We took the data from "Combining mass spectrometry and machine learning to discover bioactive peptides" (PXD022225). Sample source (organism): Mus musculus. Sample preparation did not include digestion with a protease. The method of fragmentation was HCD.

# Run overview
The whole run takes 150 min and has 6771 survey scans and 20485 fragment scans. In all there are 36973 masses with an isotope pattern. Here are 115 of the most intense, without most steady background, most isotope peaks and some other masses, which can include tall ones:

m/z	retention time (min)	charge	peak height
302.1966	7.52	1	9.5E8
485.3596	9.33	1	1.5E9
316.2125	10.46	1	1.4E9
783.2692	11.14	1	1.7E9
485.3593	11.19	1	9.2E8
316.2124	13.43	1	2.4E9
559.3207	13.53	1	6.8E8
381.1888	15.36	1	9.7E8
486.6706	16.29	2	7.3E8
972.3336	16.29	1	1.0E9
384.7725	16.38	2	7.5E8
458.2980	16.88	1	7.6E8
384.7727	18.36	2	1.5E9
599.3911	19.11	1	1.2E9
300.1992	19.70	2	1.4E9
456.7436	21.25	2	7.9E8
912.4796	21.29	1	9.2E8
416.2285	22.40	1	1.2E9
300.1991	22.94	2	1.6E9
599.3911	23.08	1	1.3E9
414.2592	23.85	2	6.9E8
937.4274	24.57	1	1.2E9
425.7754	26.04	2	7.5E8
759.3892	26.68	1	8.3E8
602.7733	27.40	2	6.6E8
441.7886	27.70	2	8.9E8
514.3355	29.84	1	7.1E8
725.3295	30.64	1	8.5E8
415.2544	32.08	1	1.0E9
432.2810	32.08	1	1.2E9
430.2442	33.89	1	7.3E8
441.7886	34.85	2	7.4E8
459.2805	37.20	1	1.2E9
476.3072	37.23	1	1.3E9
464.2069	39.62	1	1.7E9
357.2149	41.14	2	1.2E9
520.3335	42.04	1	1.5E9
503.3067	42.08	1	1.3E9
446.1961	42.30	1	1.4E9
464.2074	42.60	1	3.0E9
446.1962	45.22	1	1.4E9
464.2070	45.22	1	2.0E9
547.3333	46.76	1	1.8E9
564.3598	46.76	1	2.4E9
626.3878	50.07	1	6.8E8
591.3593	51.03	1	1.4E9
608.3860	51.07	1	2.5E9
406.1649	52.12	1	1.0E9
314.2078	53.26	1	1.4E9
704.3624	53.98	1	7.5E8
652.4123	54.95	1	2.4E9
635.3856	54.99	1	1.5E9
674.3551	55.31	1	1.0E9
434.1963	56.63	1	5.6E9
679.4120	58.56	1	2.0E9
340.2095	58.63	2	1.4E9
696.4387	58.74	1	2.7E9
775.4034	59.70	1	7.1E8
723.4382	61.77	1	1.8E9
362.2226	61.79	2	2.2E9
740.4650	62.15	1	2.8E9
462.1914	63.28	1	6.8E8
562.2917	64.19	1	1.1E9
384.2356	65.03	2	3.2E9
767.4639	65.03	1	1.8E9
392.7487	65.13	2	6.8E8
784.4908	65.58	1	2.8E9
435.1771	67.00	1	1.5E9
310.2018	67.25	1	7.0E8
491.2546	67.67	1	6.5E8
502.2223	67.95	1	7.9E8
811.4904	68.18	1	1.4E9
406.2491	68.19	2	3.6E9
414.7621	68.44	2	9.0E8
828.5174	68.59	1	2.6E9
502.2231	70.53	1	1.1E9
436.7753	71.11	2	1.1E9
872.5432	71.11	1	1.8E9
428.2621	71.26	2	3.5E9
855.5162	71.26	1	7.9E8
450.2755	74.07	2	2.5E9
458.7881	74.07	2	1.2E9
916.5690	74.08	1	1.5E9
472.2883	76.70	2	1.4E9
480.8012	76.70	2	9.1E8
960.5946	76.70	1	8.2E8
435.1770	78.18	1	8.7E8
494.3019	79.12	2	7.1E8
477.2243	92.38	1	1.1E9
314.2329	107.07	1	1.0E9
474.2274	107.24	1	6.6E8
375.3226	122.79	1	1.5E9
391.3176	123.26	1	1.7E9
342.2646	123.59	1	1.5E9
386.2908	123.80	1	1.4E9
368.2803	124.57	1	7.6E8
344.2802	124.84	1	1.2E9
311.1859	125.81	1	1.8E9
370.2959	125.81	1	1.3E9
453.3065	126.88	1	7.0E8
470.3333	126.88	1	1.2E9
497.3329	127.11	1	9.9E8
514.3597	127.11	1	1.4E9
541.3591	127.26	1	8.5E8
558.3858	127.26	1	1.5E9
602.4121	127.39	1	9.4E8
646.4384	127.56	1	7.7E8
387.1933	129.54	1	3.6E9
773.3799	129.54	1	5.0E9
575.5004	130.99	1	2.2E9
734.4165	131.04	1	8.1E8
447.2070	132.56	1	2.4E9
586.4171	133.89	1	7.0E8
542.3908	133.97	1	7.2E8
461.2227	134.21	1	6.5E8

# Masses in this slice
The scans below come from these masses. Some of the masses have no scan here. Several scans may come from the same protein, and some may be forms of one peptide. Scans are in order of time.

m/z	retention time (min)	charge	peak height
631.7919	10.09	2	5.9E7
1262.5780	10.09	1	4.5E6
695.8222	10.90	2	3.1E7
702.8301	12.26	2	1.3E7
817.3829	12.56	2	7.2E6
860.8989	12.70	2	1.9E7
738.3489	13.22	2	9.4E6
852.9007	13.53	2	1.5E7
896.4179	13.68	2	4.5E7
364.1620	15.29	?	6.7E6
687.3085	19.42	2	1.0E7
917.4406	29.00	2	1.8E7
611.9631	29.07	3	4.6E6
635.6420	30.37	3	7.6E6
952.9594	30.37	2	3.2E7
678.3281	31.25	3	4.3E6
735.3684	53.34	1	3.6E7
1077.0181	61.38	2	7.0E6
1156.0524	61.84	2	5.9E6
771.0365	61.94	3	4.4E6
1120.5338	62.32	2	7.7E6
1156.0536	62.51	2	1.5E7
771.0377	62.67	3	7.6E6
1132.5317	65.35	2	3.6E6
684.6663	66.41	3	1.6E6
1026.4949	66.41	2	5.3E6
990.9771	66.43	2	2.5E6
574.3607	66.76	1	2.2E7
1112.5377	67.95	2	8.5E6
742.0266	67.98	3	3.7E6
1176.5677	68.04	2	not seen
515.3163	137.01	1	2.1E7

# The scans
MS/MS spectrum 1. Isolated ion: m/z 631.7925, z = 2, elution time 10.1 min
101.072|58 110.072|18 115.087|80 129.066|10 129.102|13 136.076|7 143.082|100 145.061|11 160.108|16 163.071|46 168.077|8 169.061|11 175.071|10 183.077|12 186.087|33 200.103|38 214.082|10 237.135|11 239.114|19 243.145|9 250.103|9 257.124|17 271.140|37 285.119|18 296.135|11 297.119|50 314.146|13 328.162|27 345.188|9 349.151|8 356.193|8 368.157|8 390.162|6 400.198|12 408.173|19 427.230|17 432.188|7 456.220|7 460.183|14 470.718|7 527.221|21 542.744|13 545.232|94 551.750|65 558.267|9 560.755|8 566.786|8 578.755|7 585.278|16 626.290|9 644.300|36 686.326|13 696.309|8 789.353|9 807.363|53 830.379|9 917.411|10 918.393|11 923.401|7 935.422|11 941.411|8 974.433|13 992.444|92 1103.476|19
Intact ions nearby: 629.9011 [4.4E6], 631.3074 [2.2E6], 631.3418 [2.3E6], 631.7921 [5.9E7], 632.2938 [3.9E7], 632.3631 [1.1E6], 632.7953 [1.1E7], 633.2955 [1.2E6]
Peak annotations: b(2) at 143.082; y(6) at 545.232; y(10) at 992.444; a(2) at 115.087; y(11)-H2O²⁺ at 551.750; immonium Q at 101.072; y(8) at 807.363; y(2) at 163.071; internal-AQ at 200.103; b(3) at 271.140; y(7) at 644.300; internal-QG at 186.087; b(4) at 328.162; y(6)-H2O at 527.221; y(11)-NH3 at 1103.476; y(5) at 408.173; internal-HT at 239.114; immonium H at 110.072; internal-AQG at 257.124; y(10)-H2O at 974.433; internal-QGQ at 314.146; internal-YVH at 400.198; internal-VH at 237.135; y(9)-NH3 at 918.393; y(9) at 935.422; y(2)-H2O at 145.061; internal-HTG at 296.135; y(9)-H2O at 917.411; internal-SS at 175.071; y(3) at 250.103; a(3) at 243.145; y(7)-H2O at 626.290; y(8)-H2O at 789.353; internal-GQY at 349.151; y(11)²⁺ at 560.755; immonium Y at 136.076; b(5) at 456.220; y(5)-H2O at 390.162
First choice: AAQGQYVHTGSSG (near certain, 99%)
From: Fructose-bisphosphate aldolase B (Aldob, Q91Y97)

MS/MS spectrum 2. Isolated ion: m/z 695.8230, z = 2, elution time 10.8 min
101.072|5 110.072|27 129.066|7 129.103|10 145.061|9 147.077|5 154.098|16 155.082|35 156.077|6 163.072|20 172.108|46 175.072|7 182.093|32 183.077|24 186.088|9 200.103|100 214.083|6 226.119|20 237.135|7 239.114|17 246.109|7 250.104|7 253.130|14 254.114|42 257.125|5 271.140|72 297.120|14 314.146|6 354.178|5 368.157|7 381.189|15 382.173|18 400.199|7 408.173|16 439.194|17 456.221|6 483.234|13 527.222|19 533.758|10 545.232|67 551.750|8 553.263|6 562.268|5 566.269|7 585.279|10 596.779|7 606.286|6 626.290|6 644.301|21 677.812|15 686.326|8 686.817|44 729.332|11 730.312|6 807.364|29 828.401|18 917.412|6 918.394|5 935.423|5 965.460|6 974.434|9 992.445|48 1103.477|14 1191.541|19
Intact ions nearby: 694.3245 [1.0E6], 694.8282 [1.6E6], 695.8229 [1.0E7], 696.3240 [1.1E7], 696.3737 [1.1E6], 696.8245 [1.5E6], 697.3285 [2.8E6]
Compared with scan 1, the neutral mass is about 128.06 Da heavier. Recurring here: that scan's y(2), y(3), y(5), y(6), y(7), y(8), y(9) and y(10). Shifted by that mass: scan 1's b(2) to 271.140 (b(3) here), b(4) to 456.221 (b(5) here).
Peak annotations: b(2) at 200.103; b(3) at 271.140; y(6) at 545.232; y(10) at 992.445; a(2) at 172.108; p-H2O²⁺ at 686.817; b(3)-NH3 at 254.114; b(2)-H2O at 182.093; y(8) at 807.364; immonium H at 110.072; b(2)-NH3 at 183.077; y(7) at 644.301; y(2) at 163.072; y(12) at 1191.541; y(6)-H2O at 527.222; b(8)-H2O at 828.401; b(4)-NH3 at 382.173; internal-HT at 239.114; b(5)-NH3 at 439.194; y(5) at 408.173; b(4)-H2O at 381.189; b(3)-H2O at 253.130; y(11)-NH3 at 1103.477; b(9)-H2O²⁺ at 483.234; b(7)-H2O at 729.332; b(10)-H2O²⁺ at 533.758; y(10)-H2O at 974.434; internal-QG at 186.088; y(2)-H2O at 145.061; y(11)-H2O²⁺ at 551.750; b(6)-H2O at 566.269; internal-SS at 175.072; internal-YVH at 400.199; internal-VH at 237.135; y(3) at 250.104; internal-TGS at 246.109; b(9)-H2O at 965.460; internal-QGQ at 314.146; b(5) at 456.221; y(9)-H2O at 917.412; b(7)-NH3 at 730.312; y(7)-H2O at 626.290; b(11)-H2O²⁺ at 562.268; y(9)-NH3 at 918.394; internal-AQG at 257.125; a(1) at 101.072; internal-SS-CO at 147.077; y(9) at 935.423
First choice: QAAQGQYVHTGSSG (near certain, 99%)
From: Fructose-bisphosphate aldolase B (Aldob, Q91Y97)

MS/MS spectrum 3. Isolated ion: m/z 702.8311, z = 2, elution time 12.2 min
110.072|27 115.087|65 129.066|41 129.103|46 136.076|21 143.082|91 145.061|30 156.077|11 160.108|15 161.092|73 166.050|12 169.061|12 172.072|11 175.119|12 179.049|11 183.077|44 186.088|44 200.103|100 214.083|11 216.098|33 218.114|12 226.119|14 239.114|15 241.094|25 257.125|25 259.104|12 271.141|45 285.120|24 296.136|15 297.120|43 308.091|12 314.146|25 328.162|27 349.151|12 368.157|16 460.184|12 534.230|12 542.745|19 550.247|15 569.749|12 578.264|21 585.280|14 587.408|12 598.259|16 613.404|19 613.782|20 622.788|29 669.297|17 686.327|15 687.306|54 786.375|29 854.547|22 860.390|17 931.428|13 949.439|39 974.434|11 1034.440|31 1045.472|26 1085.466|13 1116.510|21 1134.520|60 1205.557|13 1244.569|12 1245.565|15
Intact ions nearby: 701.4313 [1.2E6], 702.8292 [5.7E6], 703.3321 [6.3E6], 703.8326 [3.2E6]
Against scan 1, this peptide measures about 142.08 Da heavier. Recurring here: scan 1's b(2), b(3) and b(4). Shifted by that mass: that scan's y(5) to 550.247 (y(7) here), y(6) to 687.306 (y(8) here), y(7) to 786.375 (y(9) here), y(8) to 949.439 (y(10) here), y(10) to 1134.520 (y(12) here).
Peak annotations: y(3)-H2O at 200.103; b(2) at 143.082; y(2) at 161.092; a(2) at 115.087; y(12) at 1134.520; y(8) at 687.306; b(3) at 271.141; internal-QG at 186.088; internal-GA at 129.066; y(10) at 949.439; internal-SGA at 216.098; internal-GS at 145.061; b(13)²⁺ at 622.788; y(9) at 786.375; immonium H at 110.072; b(4) at 328.162; internal-AQG at 257.125; internal-QGQ at 314.146; immonium Y at 136.076; y(12)-H2O at 1116.510; b(13)-H2O²⁺ at 613.782; y(8)-H2O at 669.297; internal-HTG at 296.136; internal-HT at 239.114; b(13) M+1 at 1245.565; y(7) at 550.247; y(10)-H2O at 931.428; y(3) at 218.114; internal-GQY at 349.151; b(13) at 1244.569
First choice: AAQGQYVHTGSSGAA (near certain, 99%)
From: Fructose-bisphosphate aldolase B (Aldob, Q91Y97)

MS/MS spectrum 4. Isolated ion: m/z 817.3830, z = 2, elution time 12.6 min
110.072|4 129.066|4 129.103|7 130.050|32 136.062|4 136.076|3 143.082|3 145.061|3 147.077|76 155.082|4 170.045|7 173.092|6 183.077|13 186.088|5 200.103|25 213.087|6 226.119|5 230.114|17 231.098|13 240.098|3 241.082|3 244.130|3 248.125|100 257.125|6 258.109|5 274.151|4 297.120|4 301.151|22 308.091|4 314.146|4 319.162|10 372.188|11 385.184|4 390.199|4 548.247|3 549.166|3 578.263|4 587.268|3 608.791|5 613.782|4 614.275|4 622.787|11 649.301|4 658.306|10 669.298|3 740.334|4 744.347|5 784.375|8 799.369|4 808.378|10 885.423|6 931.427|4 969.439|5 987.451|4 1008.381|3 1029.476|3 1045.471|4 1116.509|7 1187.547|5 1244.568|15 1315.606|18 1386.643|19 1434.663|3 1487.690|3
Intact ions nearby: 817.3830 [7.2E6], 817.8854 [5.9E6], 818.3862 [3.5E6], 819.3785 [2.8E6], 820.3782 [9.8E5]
Peak annotations: y(2) at 248.125; y(1) at 147.077; y(1)-NH3 at 130.050; b(2) at 200.103; y(3)-H2O at 301.151; b(15) at 1386.643; b(14) at 1315.606; y(2)-H2O at 230.114; b(13) at 1244.568; y(2)-NH3 at 231.098; b(2)-NH3 at 183.077; y(4)-H2O at 372.188; b(13)²⁺ at 622.787; y(3) at 319.162; b(14)²⁺ at 658.306; p-H2O²⁺ at 808.378; b(7) at 784.375; b(11) at 1116.509; internal-AT at 173.092; b(3) at 257.125; b(8) at 885.423; internal-QG at 186.088; y(11)-H2O at 969.439; internal-AAT-H2O at 226.119; b(16)²⁺ at 744.347; b(13)-H2O²⁺ at 613.782; internal-AT-H2O at 155.082; immonium H at 110.072; b(12)-H2O²⁺ at 578.263; b(14)-H2O²⁺ at 649.301; y(4) at 390.199; b(4) at 385.184; b(13)-NH3²⁺ at 614.275; y(11) at 987.451; y(1)-H2O at 129.066; internal-QGQ at 314.146; b(12)²⁺ at 587.268; immonium Y at 136.076; internal-AAT at 244.130; internal-GS at 145.061; b(10) at 1029.476; y(15) at 1434.663; internal-AA at 143.082; b(16) at 1487.690; b(3)-NH3 at 240.098; b(5) at 548.247
First choice: AQGQYVHTGSSGAAATQ (near certain, 99%)
From: Fructose-bisphosphate aldolase B (Aldob, Q91Y97)

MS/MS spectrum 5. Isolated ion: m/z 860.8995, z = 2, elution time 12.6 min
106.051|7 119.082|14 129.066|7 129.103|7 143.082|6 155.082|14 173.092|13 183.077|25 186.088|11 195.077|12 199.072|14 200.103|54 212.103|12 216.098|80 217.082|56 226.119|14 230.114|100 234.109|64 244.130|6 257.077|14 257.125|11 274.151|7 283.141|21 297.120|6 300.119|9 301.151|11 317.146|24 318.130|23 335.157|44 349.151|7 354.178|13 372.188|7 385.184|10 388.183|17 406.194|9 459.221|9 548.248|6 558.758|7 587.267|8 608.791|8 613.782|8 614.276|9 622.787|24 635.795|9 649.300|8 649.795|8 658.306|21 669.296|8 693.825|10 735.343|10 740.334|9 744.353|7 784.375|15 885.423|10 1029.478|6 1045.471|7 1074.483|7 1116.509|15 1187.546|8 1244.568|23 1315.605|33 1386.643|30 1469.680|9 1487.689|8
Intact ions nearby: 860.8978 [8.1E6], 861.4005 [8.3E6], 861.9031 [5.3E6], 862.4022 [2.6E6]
Relative to scan 4, this peptide measures about 87.03 Da heavier. Shared peaks include that scan's b(12)²⁺, b(13), b(13)²⁺, b(14), b(14)²⁺, b(15), b(16) and b(16)²⁺. Moved by the same mass: scan 4's y(1) to 234.109 (y(2) here), y(2) to 335.157 (y(3) here), y(3) to 406.194 (y(4) here), y(11) to 1074.483 (y(12) here).
Peak annotations: internal-TQ at 230.114; y(2)-H2O at 216.098; y(2) at 234.109; y(2)-NH3 at 217.082; b(2) at 200.103; y(3) at 335.157; b(14) at 1315.605; b(15) at 1386.643; b(2)-NH3 at 183.077; y(3)-H2O at 317.146; b(13)²⁺ at 622.787; y(3)-NH3 at 318.130; b(13) at 1244.568; b(14)²⁺ at 658.306; internal-ATQ-H2O at 283.141; y(4)-H2O at 388.183; b(7) at 784.375; b(11) at 1116.509; internal-AAT-H2O at 226.119; internal-AT-H2O at 155.082; internal-AT at 173.092; internal-TQ-H2O at 212.103; b(3) at 257.125; internal-QG at 186.088; internal-ATQ at 301.151; b(16)-H2O²⁺ at 735.343; b(4) at 385.184; b(15)²⁺ at 693.825; b(8) at 885.423; y(4) at 406.194; y(5)-H2O at 459.221; b(16)-H2O at 1469.680; b(13)-NH3²⁺ at 614.276; b(13)-H2O²⁺ at 613.782; b(14)-NH3²⁺ at 649.795; b(12)²⁺ at 587.267; b(14)-H2O²⁺ at 649.300; b(16) at 1487.689; b(11)²⁺ at 558.758; y(1) at 106.051; b(16)²⁺ at 744.353; internal-AATQ at 372.188; internal-GA at 129.066; internal-GQY at 349.151; y(12) at 1074.483; internal-AA at 143.082; b(10) at 1029.478; b(5) at 548.248; internal-AAT at 244.130
First choice: AQGQYVHTGSSGAAATQS (near certain, 99%)
From: Fructose-bisphosphate aldolase B (Aldob, Q91Y97)

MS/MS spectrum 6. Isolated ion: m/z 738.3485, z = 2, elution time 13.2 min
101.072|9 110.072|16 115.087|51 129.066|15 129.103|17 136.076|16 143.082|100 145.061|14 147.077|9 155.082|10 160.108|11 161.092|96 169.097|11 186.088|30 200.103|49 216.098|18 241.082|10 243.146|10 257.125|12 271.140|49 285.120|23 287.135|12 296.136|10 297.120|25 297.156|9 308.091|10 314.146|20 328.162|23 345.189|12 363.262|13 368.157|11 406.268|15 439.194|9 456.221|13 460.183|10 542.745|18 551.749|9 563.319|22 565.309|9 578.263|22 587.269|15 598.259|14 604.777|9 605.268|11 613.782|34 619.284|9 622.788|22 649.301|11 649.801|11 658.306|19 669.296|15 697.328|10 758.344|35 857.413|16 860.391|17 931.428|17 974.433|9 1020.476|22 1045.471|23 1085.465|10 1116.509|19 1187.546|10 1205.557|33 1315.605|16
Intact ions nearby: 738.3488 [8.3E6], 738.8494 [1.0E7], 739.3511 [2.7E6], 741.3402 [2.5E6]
Against scan 3, this peptide measures about 71.03 Da heavier. The peaks in common include scan 3's b(2), b(3), b(4), b(13)²⁺ and y(2). Shifted by that mass: scan 3's b(13) to 1315.605 (b(14) here), y(8) to 758.344 (y(9) here), y(9) to 857.413 (y(10) here), y(10) to 1020.476 (y(11) here), y(12) to 1205.557 (y(13) here).
Peak annotations: b(2) at 143.082; y(2) at 161.092; a(2) at 115.087; b(3) at 271.140; internal-AQ at 200.103; y(9) at 758.344; b(13)-H2O²⁺ at 613.782; y(13) at 1205.557; internal-QG at 186.088; b(4) at 328.162; b(13)²⁺ at 622.788; y(11) at 1020.476; internal-QGQ at 314.146; b(14)²⁺ at 658.306; internal-SGA at 216.098; y(10) at 857.413; immonium Y at 136.076; b(14) at 1315.605; immonium H at 110.072; internal-GA at 129.066; internal-GS at 145.061; b(5) at 456.221; internal-SGAA at 287.135; internal-AQG at 257.125; b(14)-H2O²⁺ M+1 at 649.801; b(14)-H2O²⁺ at 649.301; b(12) at 1187.546; internal-HTG at 296.136; a(3) at 243.146; b(5)-NH3 at 439.194; immonium Q at 101.072; b(6) at 619.284
First choice: AAQGQYVHTGSSGAAA (near certain, 99%)
From: Fructose-bisphosphate aldolase B (Aldob, Q91Y97)

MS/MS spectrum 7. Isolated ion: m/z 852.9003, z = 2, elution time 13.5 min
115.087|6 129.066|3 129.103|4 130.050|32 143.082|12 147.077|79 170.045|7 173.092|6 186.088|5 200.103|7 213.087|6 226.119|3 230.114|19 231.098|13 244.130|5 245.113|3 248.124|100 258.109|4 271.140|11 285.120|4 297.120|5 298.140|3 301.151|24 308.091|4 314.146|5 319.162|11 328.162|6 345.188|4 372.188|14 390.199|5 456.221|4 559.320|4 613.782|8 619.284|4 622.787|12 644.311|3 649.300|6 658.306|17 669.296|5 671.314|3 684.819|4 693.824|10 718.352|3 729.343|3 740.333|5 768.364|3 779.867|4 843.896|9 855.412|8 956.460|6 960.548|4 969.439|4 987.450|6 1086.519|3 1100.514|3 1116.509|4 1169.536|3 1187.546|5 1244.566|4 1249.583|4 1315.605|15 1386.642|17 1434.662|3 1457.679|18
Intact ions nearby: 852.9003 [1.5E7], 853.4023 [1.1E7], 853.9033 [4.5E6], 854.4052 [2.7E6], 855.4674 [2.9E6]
Relative to scan 4, this peptide measures about 71.03 Da heavier. Shared peaks include that scan's y(1), y(2), y(3), y(4), y(11) and y(15). Shifted by that mass: scan 4's b(2) to 271.140 (b(3) here), b(3) to 328.162 (b(4) here), b(4) to 456.221 (b(5) here), b(5) to 619.284 (b(6) here), b(7) to 855.412 (b(8) here).
Peak annotations: y(2) at 248.124; y(1) at 147.077; y(1)-NH3 at 130.050; y(3)-H2O at 301.151; y(2)-H2O at 230.114; b(16) at 1457.679; b(14)²⁺ at 658.306; b(15) at 1386.642; b(14) at 1315.605; y(4)-H2O at 372.188; y(2)-NH3 at 231.098; b(2) at 143.082; b(13)²⁺ at 622.787; y(3) at 319.162; b(3) at 271.140; b(15)²⁺ at 693.824; p-H2O²⁺ at 843.896; b(13)-H2O²⁺ at 613.782; b(8) at 855.412; internal-AQ at 200.103; internal-AT at 173.092; b(9) at 956.460; y(11) at 987.450; b(14)-H2O²⁺ at 649.300; a(2) at 115.087; b(4) at 328.162; b(12) at 1187.546; internal-QG at 186.088; y(4) at 390.199; internal-AAT at 244.130; internal-QGQ at 314.146; b(6) at 619.284; b(5) at 456.221; b(17)²⁺ at 779.867; b(15)-H2O²⁺ at 684.819; b(13) at 1244.566; y(11)-H2O at 969.439; y(13) at 1249.583; b(7) at 718.352; b(12)-H2O at 1169.536; y(15) at 1434.662; internal-AAT-H2O at 226.119; b(11) at 1100.514; y(1)-H2O at 129.066; b(16)²⁺ at 729.343; y(12) at 1086.519
First choice: AAQGQYVHTGSSGAAATQ (near certain, 99%)
From: Fructose-bisphosphate aldolase B (Aldob, Q91Y97)

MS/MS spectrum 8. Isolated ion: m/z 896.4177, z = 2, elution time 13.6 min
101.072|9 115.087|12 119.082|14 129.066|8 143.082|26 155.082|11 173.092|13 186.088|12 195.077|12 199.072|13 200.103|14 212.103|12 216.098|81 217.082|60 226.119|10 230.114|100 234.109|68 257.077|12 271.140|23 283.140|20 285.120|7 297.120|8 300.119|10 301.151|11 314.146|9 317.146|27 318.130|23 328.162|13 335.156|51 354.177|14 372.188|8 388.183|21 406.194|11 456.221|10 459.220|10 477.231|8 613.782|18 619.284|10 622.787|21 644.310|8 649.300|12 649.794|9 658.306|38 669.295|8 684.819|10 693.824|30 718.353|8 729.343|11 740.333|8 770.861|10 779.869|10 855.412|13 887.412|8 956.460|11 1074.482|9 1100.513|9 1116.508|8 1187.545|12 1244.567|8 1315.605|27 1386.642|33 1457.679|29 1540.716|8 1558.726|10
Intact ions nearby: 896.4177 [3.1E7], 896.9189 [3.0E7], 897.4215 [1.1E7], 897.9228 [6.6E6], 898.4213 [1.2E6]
Against scan 5, the neutral mass is about 71.04 Da heavier. Shared peaks include scan 5's y(2), y(3), y(4) and y(12). Shifted by that mass: that scan's b(2) to 271.140 (b(3) here), b(3) to 328.162 (b(4) here), b(4) to 456.221 (b(5) here), b(5) to 619.284 (b(6) here), b(7) to 855.412 (b(8) here).
Peak annotations: internal-TQ at 230.114; y(2)-H2O at 216.098; y(2) at 234.109; y(2)-NH3 at 217.082; y(3) at 335.156; b(14)²⁺ at 658.306; b(15) at 1386.642; b(15)²⁺ at 693.824; b(16) at 1457.679; y(3)-H2O at 317.146; b(14) at 1315.605; b(2) at 143.082; b(3) at 271.140; y(3)-NH3 at 318.130; b(13)²⁺ at 622.787; y(4)-H2O at 388.183; internal-ATQ-H2O at 283.140; b(13)-H2O²⁺ at 613.782; internal-AQ at 200.103; internal-AT at 173.092; b(4) at 328.162; b(8) at 855.412; internal-TQ-H2O at 212.103; internal-QG at 186.088; a(2) at 115.087; b(14)-H2O²⁺ at 649.300; b(12) at 1187.545; b(9) at 956.460; internal-AT-H2O at 155.082; y(4) at 406.194; internal-ATQ at 301.151; b(16)²⁺ at 729.343; b(17)-H2O²⁺ at 770.861; b(15)-H2O²⁺ at 684.819; y(5)-H2O at 459.220; b(5) at 456.221; b(6) at 619.284; b(17) at 1558.726; b(17)²⁺ at 779.869; y(12) at 1074.482; b(14)-NH3²⁺ at 649.794; immonium Q at 101.072; internal-QGQ at 314.146; b(11) at 1100.513; b(7) at 718.353; b(17)-H2O at 1540.716; b(13) at 1244.567; internal-GA at 129.066; internal-AATQ at 372.188; y(5) at 477.231; p-H2O²⁺ at 887.412
First choice: AAQGQYVHTGSSGAAATQS (near certain, 99%)
From: Fructose-bisphosphate aldolase B (Aldob, Q91Y97)

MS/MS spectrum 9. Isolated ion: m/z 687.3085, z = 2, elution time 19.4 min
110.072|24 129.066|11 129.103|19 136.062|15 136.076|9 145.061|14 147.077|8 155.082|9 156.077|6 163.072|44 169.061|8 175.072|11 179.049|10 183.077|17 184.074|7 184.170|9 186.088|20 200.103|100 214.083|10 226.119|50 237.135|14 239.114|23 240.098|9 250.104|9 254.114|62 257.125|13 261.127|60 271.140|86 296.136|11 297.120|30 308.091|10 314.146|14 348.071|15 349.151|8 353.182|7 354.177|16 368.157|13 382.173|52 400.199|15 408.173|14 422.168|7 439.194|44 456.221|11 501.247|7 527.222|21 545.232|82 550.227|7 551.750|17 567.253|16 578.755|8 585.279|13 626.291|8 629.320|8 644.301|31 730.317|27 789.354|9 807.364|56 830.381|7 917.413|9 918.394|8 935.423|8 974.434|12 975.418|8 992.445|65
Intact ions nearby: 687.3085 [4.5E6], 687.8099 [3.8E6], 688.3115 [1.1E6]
Compared with scan 2, this peptide measures about 17.03 Da lighter. Shared peaks include scan 2's y(2), y(3), y(5), y(6), y(7), y(8), y(9) and y(10). Shifted by that mass: that scan's b(2) to 183.077, b(3) to 254.114, b(5) to 439.194.
Peak annotations: internal-AQ at 200.103; internal-AAQ at 271.140; y(6) at 545.232; y(10) at 992.445; b(3) at 254.114; y(8) at 807.364; b(4) at 382.173; a(3) at 226.119; b(5) at 439.194; y(2) at 163.072; y(7) at 644.301; b(7) at 730.317; immonium H at 110.072; internal-HT at 239.114; y(6)-H2O at 527.222; internal-QG at 186.088; b(2) at 183.077; y(11)-H2O²⁺ at 551.750; b(6) at 567.253; a(4) at 354.177; internal-YVH at 400.199; y(5) at 408.173; y(2)-H2O at 145.061; internal-VH at 237.135; internal-QGQ at 314.146; internal-AQG at 257.125; y(10)-H2O at 974.434; internal-SS at 175.072; internal-HTG at 296.136; y(3) at 250.104; y(8)-H2O at 789.354; immonium Y at 136.076; y(9)-H2O at 917.413; a(2) at 155.082; y(7)-H2O at 626.291; internal-SS-CO at 147.077; y(9)-NH3 at 918.394; y(10)-NH3 at 975.418; internal-GQY at 349.151; y(9) at 935.423; internal-YVHT at 501.247; b(5)-NH3 at 422.168; b(6)-NH3 at 550.227
First choice: (-17.03)-QAAQGQYVHTGSSG (near certain, 99%)
From: Fructose-bisphosphate aldolase B (Aldob, Q91Y97)

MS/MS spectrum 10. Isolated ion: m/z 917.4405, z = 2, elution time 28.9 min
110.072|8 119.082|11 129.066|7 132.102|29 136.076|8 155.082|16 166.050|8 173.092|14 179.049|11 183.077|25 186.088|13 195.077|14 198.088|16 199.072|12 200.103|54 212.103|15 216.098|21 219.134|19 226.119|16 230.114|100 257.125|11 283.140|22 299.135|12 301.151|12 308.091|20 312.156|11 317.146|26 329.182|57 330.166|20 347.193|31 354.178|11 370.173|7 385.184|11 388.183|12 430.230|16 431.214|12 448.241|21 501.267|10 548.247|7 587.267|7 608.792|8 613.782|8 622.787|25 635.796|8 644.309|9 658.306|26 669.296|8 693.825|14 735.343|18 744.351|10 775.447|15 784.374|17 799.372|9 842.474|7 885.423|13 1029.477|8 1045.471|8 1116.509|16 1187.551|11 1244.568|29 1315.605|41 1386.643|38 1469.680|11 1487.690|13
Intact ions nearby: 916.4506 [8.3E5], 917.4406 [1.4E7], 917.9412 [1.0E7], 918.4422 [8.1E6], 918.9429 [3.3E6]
Relative to scan 5, the neutral mass is about 113.08 Da heavier. The peaks in common include scan 5's b(13), b(13)²⁺, b(14), b(14)²⁺, b(15), b(15)²⁺, b(16) and b(16)²⁺. Shifted by that mass: scan 5's y(1) to 219.134 (y(2) here), y(2) to 347.193 (y(3) here), y(3) to 448.241 (y(4) here).
Peak annotations: internal-TQ at 230.114; y(3)-H2O at 329.182; b(2) at 200.103; b(14) at 1315.605; b(15) at 1386.643; y(3) at 347.193; b(13) at 1244.568; y(1) at 132.102; internal-TQS at 317.146; b(14)²⁺ at 658.306; b(13)²⁺ at 622.787; b(2)-NH3 at 183.077; internal-ATQ-H2O at 283.140; y(4) at 448.241; internal-QS at 216.098; y(3)-NH3 at 330.166; y(2) at 219.134; b(16)-H2O²⁺ at 735.343; b(7) at 784.374; internal-QS-H2O at 198.088; b(11) at 1116.509; y(4)-H2O at 430.230; internal-AT-H2O at 155.082; internal-TQ-H2O at 212.103; internal-AT at 173.092; b(15)²⁺ at 693.825; internal-QG at 186.088; b(8) at 885.423; b(16) at 1487.690; internal-TQS-H2O at 299.135; y(4)-NH3 at 431.214; internal-ATQS at 388.183; internal-ATQ at 301.151; b(3) at 257.125; b(16)-H2O at 1469.680; b(4) at 385.184; b(16)²⁺ at 744.351; y(5)-H2O at 501.267; b(17)-H2O²⁺ at 799.372; b(13)-H2O²⁺ at 613.782; b(10) at 1029.477; immonium H at 110.072; immonium Y at 136.076; b(5) at 548.247; b(12)²⁺ at 587.267; internal-GA at 129.066
First choice: AQGQYVHTGSSGAAATQSL (near certain, 99%)
From: Fructose-bisphosphate aldolase B (Aldob, Q91Y97)

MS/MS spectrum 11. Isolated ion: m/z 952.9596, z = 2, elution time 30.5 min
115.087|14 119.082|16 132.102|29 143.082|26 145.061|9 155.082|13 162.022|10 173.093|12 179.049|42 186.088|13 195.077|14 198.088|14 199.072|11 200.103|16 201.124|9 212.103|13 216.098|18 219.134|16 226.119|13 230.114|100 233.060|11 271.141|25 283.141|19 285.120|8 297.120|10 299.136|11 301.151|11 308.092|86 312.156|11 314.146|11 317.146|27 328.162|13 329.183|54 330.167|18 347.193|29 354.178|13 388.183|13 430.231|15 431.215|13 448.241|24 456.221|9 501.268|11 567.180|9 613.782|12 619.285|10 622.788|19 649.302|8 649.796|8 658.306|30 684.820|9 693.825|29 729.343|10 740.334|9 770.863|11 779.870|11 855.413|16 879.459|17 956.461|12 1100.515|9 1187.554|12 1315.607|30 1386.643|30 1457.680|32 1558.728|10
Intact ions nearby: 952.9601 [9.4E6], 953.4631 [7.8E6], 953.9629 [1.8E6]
Relative to scan 10, this peptide measures about 71.04 Da heavier. Recurring here: that scan's y(1), y(2), y(3) and y(4). Moved by the same mass: that scan's b(2) to 271.141 (b(3) here), b(3) to 328.162 (b(4) here), b(4) to 456.221 (b(5) here), b(5) to 619.285 (b(6) here), b(7) to 855.413 (b(8) here).
Peak annotations: internal-TQ at 230.114; y(3)-H2O at 329.183; b(16) at 1457.680; b(14)²⁺ at 658.306; b(15) at 1386.643; b(14) at 1315.607; y(1) at 132.102; y(3) at 347.193; b(15)²⁺ at 693.825; internal-TQS at 317.146; b(2) at 143.082; b(3) at 271.141; y(4) at 448.241; internal-ATQ-H2O at 283.141; b(13)²⁺ at 622.788; y(3)-NH3 at 330.167; internal-QS at 216.098; y(2) at 219.134; internal-AQ at 200.103; b(8) at 855.413; y(4)-H2O at 430.231; internal-QS-H2O at 198.088; a(2) at 115.087; y(4)-NH3 at 431.215; internal-ATQS at 388.183; internal-AT-H2O at 155.082; b(4) at 328.162; internal-QG at 186.088; internal-TQ-H2O at 212.103; b(13)-H2O²⁺ at 613.782; internal-AT at 173.093; b(12) at 1187.554; b(9) at 956.461; y(5)-H2O at 501.268; b(17)-H2O²⁺ at 770.863; b(17)²⁺ at 779.870; internal-ATQ at 301.151; internal-QGQ at 314.146; internal-TQS-H2O at 299.136; b(16)²⁺ at 729.343; b(6) at 619.285; b(17) at 1558.728; b(11) at 1100.515; b(5) at 456.221; y(2)-H2O at 201.124; internal-GS at 145.061; b(15)-H2O²⁺ at 684.820; b(14)-H2O²⁺ at 649.302; b(14)-NH3²⁺ at 649.796
First choice: AAQGQYVHTGSSGAAATQSL (near certain, 99%)
From: Fructose-bisphosphate aldolase B (Aldob, Q91Y97)

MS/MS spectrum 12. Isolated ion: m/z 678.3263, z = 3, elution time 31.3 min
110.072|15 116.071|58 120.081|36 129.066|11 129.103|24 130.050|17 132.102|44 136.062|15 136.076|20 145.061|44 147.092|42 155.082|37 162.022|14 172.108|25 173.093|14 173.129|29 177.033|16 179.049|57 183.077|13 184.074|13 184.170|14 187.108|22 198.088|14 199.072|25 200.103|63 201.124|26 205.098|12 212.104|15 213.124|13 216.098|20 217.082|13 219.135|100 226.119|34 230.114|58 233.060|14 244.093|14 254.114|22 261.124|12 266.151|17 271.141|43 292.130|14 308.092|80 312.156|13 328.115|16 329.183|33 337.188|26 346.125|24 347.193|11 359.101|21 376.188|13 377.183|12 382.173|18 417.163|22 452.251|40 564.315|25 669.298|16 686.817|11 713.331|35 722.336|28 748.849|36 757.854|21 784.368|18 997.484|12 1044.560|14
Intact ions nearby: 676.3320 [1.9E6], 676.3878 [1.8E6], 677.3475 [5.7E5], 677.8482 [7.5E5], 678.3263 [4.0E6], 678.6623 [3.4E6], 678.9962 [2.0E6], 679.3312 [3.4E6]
Relative to scan 11, this peptide measures about 128.05 Da heavier. The peaks in common include scan 11's y(1), y(2) and y(3). Moved by the same mass, divided by the ion's charge: that scan's b(2) to 271.141 (b(3) here), b(13)²⁺ to 686.817 (b(14)²⁺ here), b(14)²⁺ to 722.336 (b(15)²⁺ here), b(15)²⁺ to 757.854 (b(16)²⁺ here).
Peak annotations: y(2) at 219.135; b(2) at 200.103; y(1) at 132.102; b(3) at 271.141; b(16)-H2O²⁺ at 748.849; b(15)-H2O²⁺ at 713.331; y(3)-H2O at 329.183; b(15)²⁺ at 722.336; y(2)-H2O at 201.124; a(2) at 172.108; b(3)-NH3 at 254.114; b(16)²⁺ at 757.854; immonium Y at 136.076; internal-SGA at 216.098; b(4)-NH3 at 382.173; b(17)-H2O²⁺ at 784.368; immonium H at 110.072; internal-SGA-H2O at 198.088; b(2)-NH3 at 183.077; y(3) at 347.193; b(14)²⁺ at 686.817
First choice: QAAQGQYVHTGSSGAAATQSL (very likely, 90%)
From: Fructose-bisphosphate aldolase B (Aldob, Q91Y97)

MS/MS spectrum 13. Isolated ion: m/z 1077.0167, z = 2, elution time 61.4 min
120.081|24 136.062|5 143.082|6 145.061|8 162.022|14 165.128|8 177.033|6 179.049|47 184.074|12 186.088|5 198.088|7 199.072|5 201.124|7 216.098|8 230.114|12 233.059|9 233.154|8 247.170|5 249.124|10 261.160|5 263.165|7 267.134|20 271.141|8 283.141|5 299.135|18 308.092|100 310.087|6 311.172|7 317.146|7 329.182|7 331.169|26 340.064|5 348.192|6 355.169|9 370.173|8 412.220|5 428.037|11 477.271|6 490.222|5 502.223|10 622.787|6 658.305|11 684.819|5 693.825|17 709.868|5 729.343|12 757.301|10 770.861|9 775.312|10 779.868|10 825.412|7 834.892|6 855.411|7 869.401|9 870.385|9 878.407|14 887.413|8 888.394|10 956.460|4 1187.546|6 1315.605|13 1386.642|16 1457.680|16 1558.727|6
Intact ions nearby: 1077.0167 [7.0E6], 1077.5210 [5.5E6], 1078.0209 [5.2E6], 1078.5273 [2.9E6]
Compared with scan 11, this peptide measures about 248.11 Da heavier. Shared peaks include scan 11's b(14), b(14)²⁺, b(15), b(15)²⁺, b(16), b(16)²⁺, b(17) and b(17)²⁺.
Peak annotations: immonium F at 120.081; y(2) at 267.134; internal-TQS-H2O at 299.135; b(15)²⁺ at 693.825; b(16) at 1457.680; b(15) at 1386.642; b(19)-H2O²⁺ at 878.407; b(14) at 1315.605; b(16)²⁺ at 729.343; b(14)²⁺ at 658.305; b(17)²⁺ at 779.868; y(2)-H2O at 249.124; b(17)-H2O²⁺ at 770.861; internal-SGA at 216.098; b(19)²⁺ at 887.413; b(3) at 271.141; internal-TQS at 317.146; internal-QSL at 329.182; b(8) at 855.411; internal-QSL-H2O at 311.172; internal-SGA-H2O at 198.088; b(2) at 143.082; b(18)-H2O²⁺ at 834.892; b(13)²⁺ at 622.787; b(17) at 1558.727; internal-SLF at 348.192; b(12) at 1187.546; b(15)-H2O²⁺ at 684.819; b(9) at 956.460
First choice: AAQGQYVHTGSSGAAATQSLFT (near certain, 99%)
From: Fructose-bisphosphate aldolase B (Aldob, Q91Y97)

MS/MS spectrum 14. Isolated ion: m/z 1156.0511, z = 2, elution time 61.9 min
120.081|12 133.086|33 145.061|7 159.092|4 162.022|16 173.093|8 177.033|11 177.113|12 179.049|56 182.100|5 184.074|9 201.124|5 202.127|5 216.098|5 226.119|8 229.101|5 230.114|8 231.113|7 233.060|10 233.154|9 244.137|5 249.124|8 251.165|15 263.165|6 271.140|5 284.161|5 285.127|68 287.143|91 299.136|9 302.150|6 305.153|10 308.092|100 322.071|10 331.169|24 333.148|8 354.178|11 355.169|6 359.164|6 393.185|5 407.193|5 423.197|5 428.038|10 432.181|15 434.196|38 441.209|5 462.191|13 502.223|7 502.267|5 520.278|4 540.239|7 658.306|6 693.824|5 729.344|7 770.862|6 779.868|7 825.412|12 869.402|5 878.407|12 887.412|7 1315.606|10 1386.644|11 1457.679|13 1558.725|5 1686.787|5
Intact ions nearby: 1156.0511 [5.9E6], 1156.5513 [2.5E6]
Against scan 13, this peptide measures about 158.07 Da heavier. Shared peaks include scan 13's b(14)²⁺, b(15), b(15)²⁺, b(16), b(16)²⁺, b(17), b(17)²⁺ and b(19)²⁺.
Peak annotations: b(16) at 1457.679; b(19)-H2O²⁺ at 878.407; immonium F at 120.081; b(15) at 1386.644; b(14) at 1315.606; b(17)²⁺ at 779.868; b(16)²⁺ at 729.344; b(19)²⁺ at 887.412; b(14)²⁺ at 658.306; b(17)-H2O²⁺ at 770.862; b(15)²⁺ at 693.824; y(4)-H2O at 407.193; b(3) at 271.140; b(17) at 1558.725; b(18) at 1686.787; y(5)-H2O at 520.278
First choice: AAQGQYVHTGSSGAAATQSLFTAS (very likely, 90%)
From: Fructose-bisphosphate aldolase B (Aldob, Q91Y97)

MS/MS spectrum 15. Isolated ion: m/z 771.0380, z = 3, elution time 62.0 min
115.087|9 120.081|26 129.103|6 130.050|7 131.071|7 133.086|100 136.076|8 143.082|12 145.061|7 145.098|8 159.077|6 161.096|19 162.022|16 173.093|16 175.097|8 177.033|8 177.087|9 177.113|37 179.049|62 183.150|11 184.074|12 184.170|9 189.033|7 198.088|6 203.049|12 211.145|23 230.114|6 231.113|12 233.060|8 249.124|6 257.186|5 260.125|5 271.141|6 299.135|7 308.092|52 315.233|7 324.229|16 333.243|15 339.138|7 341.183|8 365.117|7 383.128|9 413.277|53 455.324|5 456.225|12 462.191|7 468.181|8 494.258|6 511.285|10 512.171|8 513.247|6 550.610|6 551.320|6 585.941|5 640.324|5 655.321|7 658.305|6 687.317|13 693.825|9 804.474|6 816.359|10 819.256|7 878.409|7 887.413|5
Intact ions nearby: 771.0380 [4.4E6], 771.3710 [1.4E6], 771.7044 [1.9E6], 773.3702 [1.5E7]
Same neutral mass as scan 14, in a different charge state and at about the same time. The peaks in common include scan 14's b(3), b(14)²⁺, b(15)²⁺ and b(19)²⁺.
Peak annotations: immonium F at 120.081; b(5) at 456.225; b(2) at 143.082; y(2) at 177.087; a(2) at 115.087; b(15)²⁺ at 693.825; immonium Y at 136.076; b(19)-H2O²⁺ at 878.409; b(3) at 271.141; y(2)-H2O at 159.077; b(14)²⁺ at 658.305; y(3)-H2O at 260.125; b(19)²⁺ at 887.413
First choice: AAQGQYVHTGSSGAAATQSLFTAS (very likely, 90%)
From: Fructose-bisphosphate aldolase B (Aldob, Q91Y97)

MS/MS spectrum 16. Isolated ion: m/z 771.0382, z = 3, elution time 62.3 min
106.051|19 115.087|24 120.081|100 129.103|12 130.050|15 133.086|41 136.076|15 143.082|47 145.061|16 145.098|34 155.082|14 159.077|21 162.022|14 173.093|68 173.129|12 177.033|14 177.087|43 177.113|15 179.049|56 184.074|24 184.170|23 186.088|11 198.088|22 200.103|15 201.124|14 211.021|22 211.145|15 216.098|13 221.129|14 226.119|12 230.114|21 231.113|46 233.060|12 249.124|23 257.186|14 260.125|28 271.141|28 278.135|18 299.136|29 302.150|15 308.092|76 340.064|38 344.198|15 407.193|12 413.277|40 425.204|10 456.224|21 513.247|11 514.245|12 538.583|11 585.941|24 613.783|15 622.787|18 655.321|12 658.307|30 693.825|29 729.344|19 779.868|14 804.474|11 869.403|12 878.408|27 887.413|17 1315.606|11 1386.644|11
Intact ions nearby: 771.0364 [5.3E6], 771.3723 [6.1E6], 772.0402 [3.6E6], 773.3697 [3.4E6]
Same precursor as scan 15 and at about the same time. Recurring here: scan 15's b(2), b(3), b(5), b(14)²⁺, b(15)²⁺, b(19)²⁺ and y(2).
Peak annotations: immonium F at 120.081; b(2) at 143.082; y(2) at 177.087; b(14)²⁺ at 658.307; b(15)²⁺ at 693.825; y(3)-H2O at 260.125; b(3) at 271.141; b(19)-H2O²⁺ at 878.408; a(2) at 115.087; internal-SGA-H2O at 198.088; b(5) at 456.224; y(2)-H2O at 159.077; b(16)²⁺ at 729.344; y(1) at 106.051; y(3) at 278.135; b(13)²⁺ at 622.787; b(19)²⁺ at 887.413; b(13)-H2O²⁺ at 613.783; internal-GAA at 200.103; immonium Y at 136.076; b(17)²⁺ at 779.868; internal-SGA at 216.098; y(4)-H2O at 407.193; b(15) at 1386.644; b(14) at 1315.606; y(4) at 425.204
First choice: AAQGQYVHTGSSGAAATQSLFTAS (near certain, 99%)
From: Fructose-bisphosphate aldolase B (Aldob, Q91Y97)

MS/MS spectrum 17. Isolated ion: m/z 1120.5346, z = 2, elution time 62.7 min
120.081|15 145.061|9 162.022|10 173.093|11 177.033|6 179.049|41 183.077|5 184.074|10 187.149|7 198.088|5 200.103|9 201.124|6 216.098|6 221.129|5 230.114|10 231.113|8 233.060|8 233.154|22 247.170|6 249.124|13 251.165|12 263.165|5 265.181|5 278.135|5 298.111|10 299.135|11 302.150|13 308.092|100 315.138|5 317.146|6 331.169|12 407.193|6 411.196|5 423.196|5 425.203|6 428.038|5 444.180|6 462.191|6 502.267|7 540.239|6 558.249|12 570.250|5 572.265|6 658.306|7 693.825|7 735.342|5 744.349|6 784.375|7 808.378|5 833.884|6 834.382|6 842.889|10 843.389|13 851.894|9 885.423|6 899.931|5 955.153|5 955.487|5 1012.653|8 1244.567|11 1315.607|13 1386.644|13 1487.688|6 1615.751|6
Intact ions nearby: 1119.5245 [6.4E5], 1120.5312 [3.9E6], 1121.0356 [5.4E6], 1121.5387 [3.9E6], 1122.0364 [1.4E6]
Against scan 14, the neutral mass is about 71.03 Da lighter. Shifted by that mass, divided by the ion's charge: that scan's b(3) to 200.103 (b(2) here), b(14) to 1244.567 (b(13) here), b(15) to 1315.607 (b(14) here), b(15)²⁺ to 658.306 (b(14)²⁺ here), b(16) to 1386.644 (b(15) here).
Peak annotations: immonium F at 120.081; b(14) at 1315.607; b(15) at 1386.644; b(18)-H2O²⁺ M+1 at 843.389; internal-TQS-H2O at 299.135; b(13) at 1244.567; b(18)-H2O²⁺ at 842.889; b(2) at 200.103; b(18)²⁺ at 851.894; b(14)²⁺ at 658.306; b(15)²⁺ at 693.825; b(7) at 784.375; b(16) at 1487.688; b(8) at 885.423; b(16)²⁺ at 744.349; y(4) at 425.203; internal-SGA at 216.098; y(4)-H2O at 407.193; internal-TQS at 317.146; b(17) at 1615.751; b(16)-H2O²⁺ at 735.342; b(19)-NH3²⁺ at 899.931; internal-SGA-H2O at 198.088; y(3) at 278.135; b(17)²⁺ at 808.378; b(2)-NH3 at 183.077
First choice: AQGQYVHTGSSGAAATQSLFTAS (near certain, 99%)
From: Fructose-bisphosphate aldolase B (Aldob, Q91Y97)

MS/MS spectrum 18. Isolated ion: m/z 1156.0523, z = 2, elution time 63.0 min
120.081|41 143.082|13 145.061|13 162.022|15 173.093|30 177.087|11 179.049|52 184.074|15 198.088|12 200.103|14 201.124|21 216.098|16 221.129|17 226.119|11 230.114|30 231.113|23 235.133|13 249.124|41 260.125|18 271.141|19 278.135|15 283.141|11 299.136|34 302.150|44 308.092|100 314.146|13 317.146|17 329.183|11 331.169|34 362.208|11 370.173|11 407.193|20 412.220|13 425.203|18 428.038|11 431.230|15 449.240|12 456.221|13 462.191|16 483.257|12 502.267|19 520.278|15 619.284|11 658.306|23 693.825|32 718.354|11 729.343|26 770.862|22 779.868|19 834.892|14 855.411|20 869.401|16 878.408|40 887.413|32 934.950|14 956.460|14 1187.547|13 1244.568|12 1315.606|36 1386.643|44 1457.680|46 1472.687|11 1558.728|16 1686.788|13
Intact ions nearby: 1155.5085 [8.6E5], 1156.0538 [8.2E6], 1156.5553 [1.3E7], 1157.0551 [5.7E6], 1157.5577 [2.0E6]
Same neutral mass as scan 15, at another charge. Shared peaks include that scan's b(2), b(3), b(5), b(14)²⁺, b(15)²⁺, b(19)²⁺ and y(2).
Peak annotations: b(16) at 1457.680; b(15) at 1386.643; immonium F at 120.081; internal-FT at 249.124; b(19)-H2O²⁺ at 878.408; b(14) at 1315.606; internal-TQS-H2O at 299.136; b(19)²⁺ at 887.413; b(15)²⁺ at 693.825; internal-AT at 173.093; internal-TQ at 230.114; b(16)²⁺ at 729.343; internal-FT-H2O at 231.113; b(14)²⁺ at 658.306; b(17)-H2O²⁺ at 770.862; internal-SL at 201.124; b(8) at 855.411; y(4)-H2O at 407.193; b(17)²⁺ at 779.868; b(3) at 271.141; y(3)-H2O at 260.125; y(4) at 425.203; internal-TQS at 317.146; internal-FT-CO at 221.129; b(17) at 1558.728; internal-QS at 216.098; y(3) at 278.135; y(5)-H2O at 520.278; b(9) at 956.460; b(18)-H2O²⁺ at 834.892; b(20)-H2O²⁺ at 934.950; internal-AQ at 200.103; internal-GS at 145.061; b(12) at 1187.547; b(2) at 143.082; b(5) at 456.221; internal-QGQ at 314.146; b(18) at 1686.788; internal-QS-H2O at 198.088; internal-SLFT at 449.240; b(13) at 1244.568; internal-LFT at 362.208; b(6) at 619.284; b(7) at 718.354; y(2) at 177.087; internal-QSL at 329.183
First choice: AAQGQYVHTGSSGAAATQSLFTAS (near certain, 99%)
From: Fructose-bisphosphate aldolase B (Aldob, Q91Y97)

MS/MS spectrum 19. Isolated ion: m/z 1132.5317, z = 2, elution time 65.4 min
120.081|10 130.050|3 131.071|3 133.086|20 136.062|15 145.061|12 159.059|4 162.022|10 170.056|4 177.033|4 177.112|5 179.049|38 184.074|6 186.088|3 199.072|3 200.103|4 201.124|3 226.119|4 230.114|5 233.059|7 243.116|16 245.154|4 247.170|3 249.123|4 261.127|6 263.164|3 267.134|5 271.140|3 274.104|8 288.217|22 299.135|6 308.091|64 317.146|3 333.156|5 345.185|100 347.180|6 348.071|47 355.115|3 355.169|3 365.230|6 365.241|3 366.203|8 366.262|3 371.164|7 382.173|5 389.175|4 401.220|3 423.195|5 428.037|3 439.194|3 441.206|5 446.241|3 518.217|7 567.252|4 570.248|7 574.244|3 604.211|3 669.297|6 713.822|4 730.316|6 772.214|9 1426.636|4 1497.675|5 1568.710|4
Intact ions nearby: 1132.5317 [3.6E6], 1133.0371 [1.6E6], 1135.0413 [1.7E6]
Against scan 9, the neutral mass is about 890.45 Da heavier. Shared peaks include scan 9's b(4), b(5), b(6) and b(7).
Peak annotations: immonium F at 120.081; b(14)-H2O²⁺ at 669.297; b(7) at 730.316; y(2) at 267.134; b(4) at 382.173; b(16) at 1497.675; b(15)²⁺ at 713.822; b(17) at 1568.710; b(15) at 1426.636; b(6) at 567.252; y(2)-H2O at 249.123; a(3) at 226.119; b(5) at 439.194
First choice: (-17.03)-QAAQGQYVHTGSSGAAATQSLFT (very likely, 90%)
From: Fructose-bisphosphate aldolase B (Aldob, Q91Y97)

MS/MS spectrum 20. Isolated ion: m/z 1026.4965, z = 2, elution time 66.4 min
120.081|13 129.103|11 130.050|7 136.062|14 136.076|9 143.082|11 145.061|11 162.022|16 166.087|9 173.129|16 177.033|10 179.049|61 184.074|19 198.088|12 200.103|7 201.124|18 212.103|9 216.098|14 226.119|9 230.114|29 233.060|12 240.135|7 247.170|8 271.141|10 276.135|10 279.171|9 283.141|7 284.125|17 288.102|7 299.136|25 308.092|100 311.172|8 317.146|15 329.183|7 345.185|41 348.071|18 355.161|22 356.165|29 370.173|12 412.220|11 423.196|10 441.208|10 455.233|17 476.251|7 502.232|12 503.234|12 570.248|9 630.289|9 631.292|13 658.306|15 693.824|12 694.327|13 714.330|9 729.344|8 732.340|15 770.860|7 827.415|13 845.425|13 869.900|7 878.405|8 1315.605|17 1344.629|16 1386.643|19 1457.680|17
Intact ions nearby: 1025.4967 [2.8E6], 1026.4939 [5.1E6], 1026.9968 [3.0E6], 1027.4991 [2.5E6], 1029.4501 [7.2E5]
Compared with scan 13, the neutral mass is about 101.04 Da lighter. Recurring here: scan 13's b(2), b(3), b(14), b(14)²⁺, b(15), b(15)²⁺, b(16) and b(16)²⁺.
Peak annotations: b(15) at 1386.643; b(16) at 1457.680; b(14) at 1315.605; b(14)²⁺ at 658.306; immonium F at 120.081; b(15)²⁺ M+1 at 694.327; b(15)²⁺ at 693.824; b(2) at 143.082; b(3) at 271.141; y(1) at 166.087; immonium Y at 136.076; y(2) at 279.171; b(19)-H2O²⁺ at 878.405; b(16)²⁺ at 729.344; y(4)-H2O at 476.251; b(17)-H2O²⁺ at 770.860
First choice: AAQGQYVHTGSSGAAATQSLF (very likely, 90%)
From: Fructose-bisphosphate aldolase B (Aldob, Q91Y97)

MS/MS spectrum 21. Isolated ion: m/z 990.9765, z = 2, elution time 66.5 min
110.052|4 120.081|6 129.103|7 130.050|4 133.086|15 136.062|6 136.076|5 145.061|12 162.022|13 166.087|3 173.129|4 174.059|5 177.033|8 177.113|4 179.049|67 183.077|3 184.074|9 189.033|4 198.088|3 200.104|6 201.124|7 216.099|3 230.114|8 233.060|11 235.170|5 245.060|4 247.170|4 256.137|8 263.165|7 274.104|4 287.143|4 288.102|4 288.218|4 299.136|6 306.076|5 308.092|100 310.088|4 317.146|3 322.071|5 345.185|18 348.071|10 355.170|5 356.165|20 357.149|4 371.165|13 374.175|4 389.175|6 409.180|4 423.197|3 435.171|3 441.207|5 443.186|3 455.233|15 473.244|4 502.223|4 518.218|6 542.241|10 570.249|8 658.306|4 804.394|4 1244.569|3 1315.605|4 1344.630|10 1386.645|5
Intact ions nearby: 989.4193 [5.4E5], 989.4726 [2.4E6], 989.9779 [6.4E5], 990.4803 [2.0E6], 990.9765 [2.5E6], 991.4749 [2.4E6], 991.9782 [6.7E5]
Relative to scan 20, the neutral mass is about 71.04 Da lighter. The peaks in common include scan 20's y(1). Moved by the same mass, divided by the ion's charge: that scan's b(3) to 200.104 (b(2) here), b(14) to 1244.569 (b(13) here), b(15) to 1315.605 (b(14) here), b(15)²⁺ to 658.306 (b(14)²⁺ here), b(16) to 1386.645 (b(15) here).
Peak annotations: immonium F at 120.081; b(2) at 200.104; immonium Y at 136.076; b(15) at 1386.645; b(14) at 1315.605; b(14)²⁺ at 658.306; b(13) at 1244.569; y(1) at 166.087; b(2)-NH3 at 183.077
First choice: AQGQYVHTGSSGAAATQSLF (likely, 65%)
From: Fructose-bisphosphate aldolase B (Aldob, Q91Y97), if the peptide is right

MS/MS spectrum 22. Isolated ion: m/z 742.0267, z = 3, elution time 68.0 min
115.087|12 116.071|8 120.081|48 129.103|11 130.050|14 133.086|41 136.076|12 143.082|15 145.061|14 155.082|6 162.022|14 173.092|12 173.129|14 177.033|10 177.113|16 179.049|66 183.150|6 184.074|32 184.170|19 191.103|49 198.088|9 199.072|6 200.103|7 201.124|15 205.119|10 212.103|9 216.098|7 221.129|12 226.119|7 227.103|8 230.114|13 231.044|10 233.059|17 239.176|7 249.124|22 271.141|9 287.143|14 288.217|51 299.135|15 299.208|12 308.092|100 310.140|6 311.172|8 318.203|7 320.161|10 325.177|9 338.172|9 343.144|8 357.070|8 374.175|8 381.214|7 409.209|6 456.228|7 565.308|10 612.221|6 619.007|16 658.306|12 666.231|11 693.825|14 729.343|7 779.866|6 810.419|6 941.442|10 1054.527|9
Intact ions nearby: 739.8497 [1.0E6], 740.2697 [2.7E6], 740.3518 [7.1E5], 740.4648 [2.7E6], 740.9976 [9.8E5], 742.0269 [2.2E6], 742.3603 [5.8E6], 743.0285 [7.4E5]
Compared with scan 13, the neutral mass is about 71.04 Da heavier. Recurring here: scan 13's b(2), b(3), b(14)²⁺, b(15)²⁺, b(16)²⁺ and b(17)²⁺. Shifted by that mass: that scan's y(2) to 338.172 (y(3) here).
Peak annotations: y(2) at 191.103; immonium F at 120.081; b(2) at 143.082; b(15)²⁺ at 693.825; a(2) at 115.087; y(2)-H2O at 173.092; immonium Y at 136.076; b(14)²⁺ at 658.306; y(3)-H2O at 320.161; b(3) at 271.141; y(3) at 338.172; internal-SGA-H2O at 198.088; internal-SGA at 216.098; b(16)²⁺ at 729.343; internal-GAA at 200.103; b(17)²⁺ at 779.866
First choice: AAQGQYVHTGSSGAAATQSLFTA (very likely, 90%)
From: Fructose-bisphosphate aldolase B (Aldob, Q91Y97)

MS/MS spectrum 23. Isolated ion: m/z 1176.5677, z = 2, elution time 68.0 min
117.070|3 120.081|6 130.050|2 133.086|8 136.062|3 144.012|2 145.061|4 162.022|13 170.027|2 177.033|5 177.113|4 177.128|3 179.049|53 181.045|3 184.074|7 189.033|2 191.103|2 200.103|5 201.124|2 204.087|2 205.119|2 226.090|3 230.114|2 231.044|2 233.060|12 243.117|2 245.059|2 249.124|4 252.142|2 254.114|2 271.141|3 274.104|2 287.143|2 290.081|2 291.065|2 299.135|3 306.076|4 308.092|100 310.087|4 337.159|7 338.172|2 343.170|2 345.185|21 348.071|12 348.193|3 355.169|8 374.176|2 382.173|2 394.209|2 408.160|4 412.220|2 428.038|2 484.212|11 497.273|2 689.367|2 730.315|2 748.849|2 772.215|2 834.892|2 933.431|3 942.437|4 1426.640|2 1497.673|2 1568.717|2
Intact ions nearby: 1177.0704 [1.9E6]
Compared with scan 22, this peptide measures about 128.06 Da heavier. The peaks in common include that scan's y(2) and y(3). Moved by the same mass: that scan's b(2) to 271.141 (b(3) here).
Peak annotations: immonium F at 120.081; b(2) at 200.103; b(20)-H2O²⁺ at 942.437; b(3) at 271.141; y(2) at 191.103; y(3) at 338.172; b(18)-H2O²⁺ at 834.892; b(4)-NH3 at 382.173; b(15)-NH3 at 1426.640; b(17)-NH3 at 1568.717; b(16)-H2O²⁺ at 748.849; b(7)-NH3 at 730.315; b(3)-NH3 at 254.114; b(16)-NH3 at 1497.673
First choice: QAAQGQYVHTGSSGAAATQSLFTA (toss-up, 60%)
From: Fructose-bisphosphate aldolase B (Aldob, Q91Y97), if the peptide is right

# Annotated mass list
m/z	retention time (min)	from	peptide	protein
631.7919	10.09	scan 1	AAQGQYVHTGSSG	Aldob
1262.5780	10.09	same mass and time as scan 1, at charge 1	AAQGQYVHTGSSG	Aldob
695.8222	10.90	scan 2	QAAQGQYVHTGSSG	Aldob
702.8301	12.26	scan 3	AAQGQYVHTGSSGAA	Aldob
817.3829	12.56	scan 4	AQGQYVHTGSSGAAATQ	Aldob
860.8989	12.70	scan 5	AQGQYVHTGSSGAAATQS	Aldob
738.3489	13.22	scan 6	AAQGQYVHTGSSGAAA	Aldob
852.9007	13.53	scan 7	AAQGQYVHTGSSGAAATQ	Aldob
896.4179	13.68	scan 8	AAQGQYVHTGSSGAAATQS	Aldob
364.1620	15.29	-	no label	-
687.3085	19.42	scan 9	(-17.03)-QAAQGQYVHTGSSG	Aldob
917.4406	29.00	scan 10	AQGQYVHTGSSGAAATQSL	Aldob
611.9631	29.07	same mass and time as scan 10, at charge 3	AQGQYVHTGSSGAAATQSL	Aldob
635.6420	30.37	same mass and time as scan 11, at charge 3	AAQGQYVHTGSSGAAATQSL	Aldob
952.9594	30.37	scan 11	AAQGQYVHTGSSGAAATQSL	Aldob
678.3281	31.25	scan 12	QAAQGQYVHTGSSGAAATQSL	Aldob
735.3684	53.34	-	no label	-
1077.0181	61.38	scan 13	AAQGQYVHTGSSGAAATQSLFT	Aldob
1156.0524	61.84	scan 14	AAQGQYVHTGSSGAAATQSLFTAS	Aldob
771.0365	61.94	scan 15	AAQGQYVHTGSSGAAATQSLFTAS	Aldob
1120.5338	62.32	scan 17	AQGQYVHTGSSGAAATQSLFTAS	Aldob
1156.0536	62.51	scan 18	AAQGQYVHTGSSGAAATQSLFTAS	Aldob
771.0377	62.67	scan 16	AAQGQYVHTGSSGAAATQSLFTAS	Aldob
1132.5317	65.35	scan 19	(-17.03)-QAAQGQYVHTGSSGAAATQSLFT	Aldob
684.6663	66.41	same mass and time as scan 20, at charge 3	AAQGQYVHTGSSGAAATQSLF	Aldob
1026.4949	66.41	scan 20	AAQGQYVHTGSSGAAATQSLF	Aldob
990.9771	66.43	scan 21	AQGQYVHTGSSGAAATQSLF (uncertain)	Aldob, if the peptide is right
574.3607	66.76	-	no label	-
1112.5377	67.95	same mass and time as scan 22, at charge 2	AAQGQYVHTGSSGAAATQSLFTA	Aldob
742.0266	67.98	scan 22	AAQGQYVHTGSSGAAATQSLFTA	Aldob
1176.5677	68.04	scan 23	QAAQGQYVHTGSSGAAATQSLFTA (uncertain)	Aldob, if the peptide is right
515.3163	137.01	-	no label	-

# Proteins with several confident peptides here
- Scans 1, 2, 3, 4, 5, 6, 7, 8, 9, 10, 11, 12, 13, 14, 15, 16, 17, 18, 19, 20 and 22: 17 peptides of Fructose-bisphosphate aldolase B (Aldob, Q91Y97). These scans cover residues 337-361 of its 364 residues. Scans 21 and 23 may belong here too.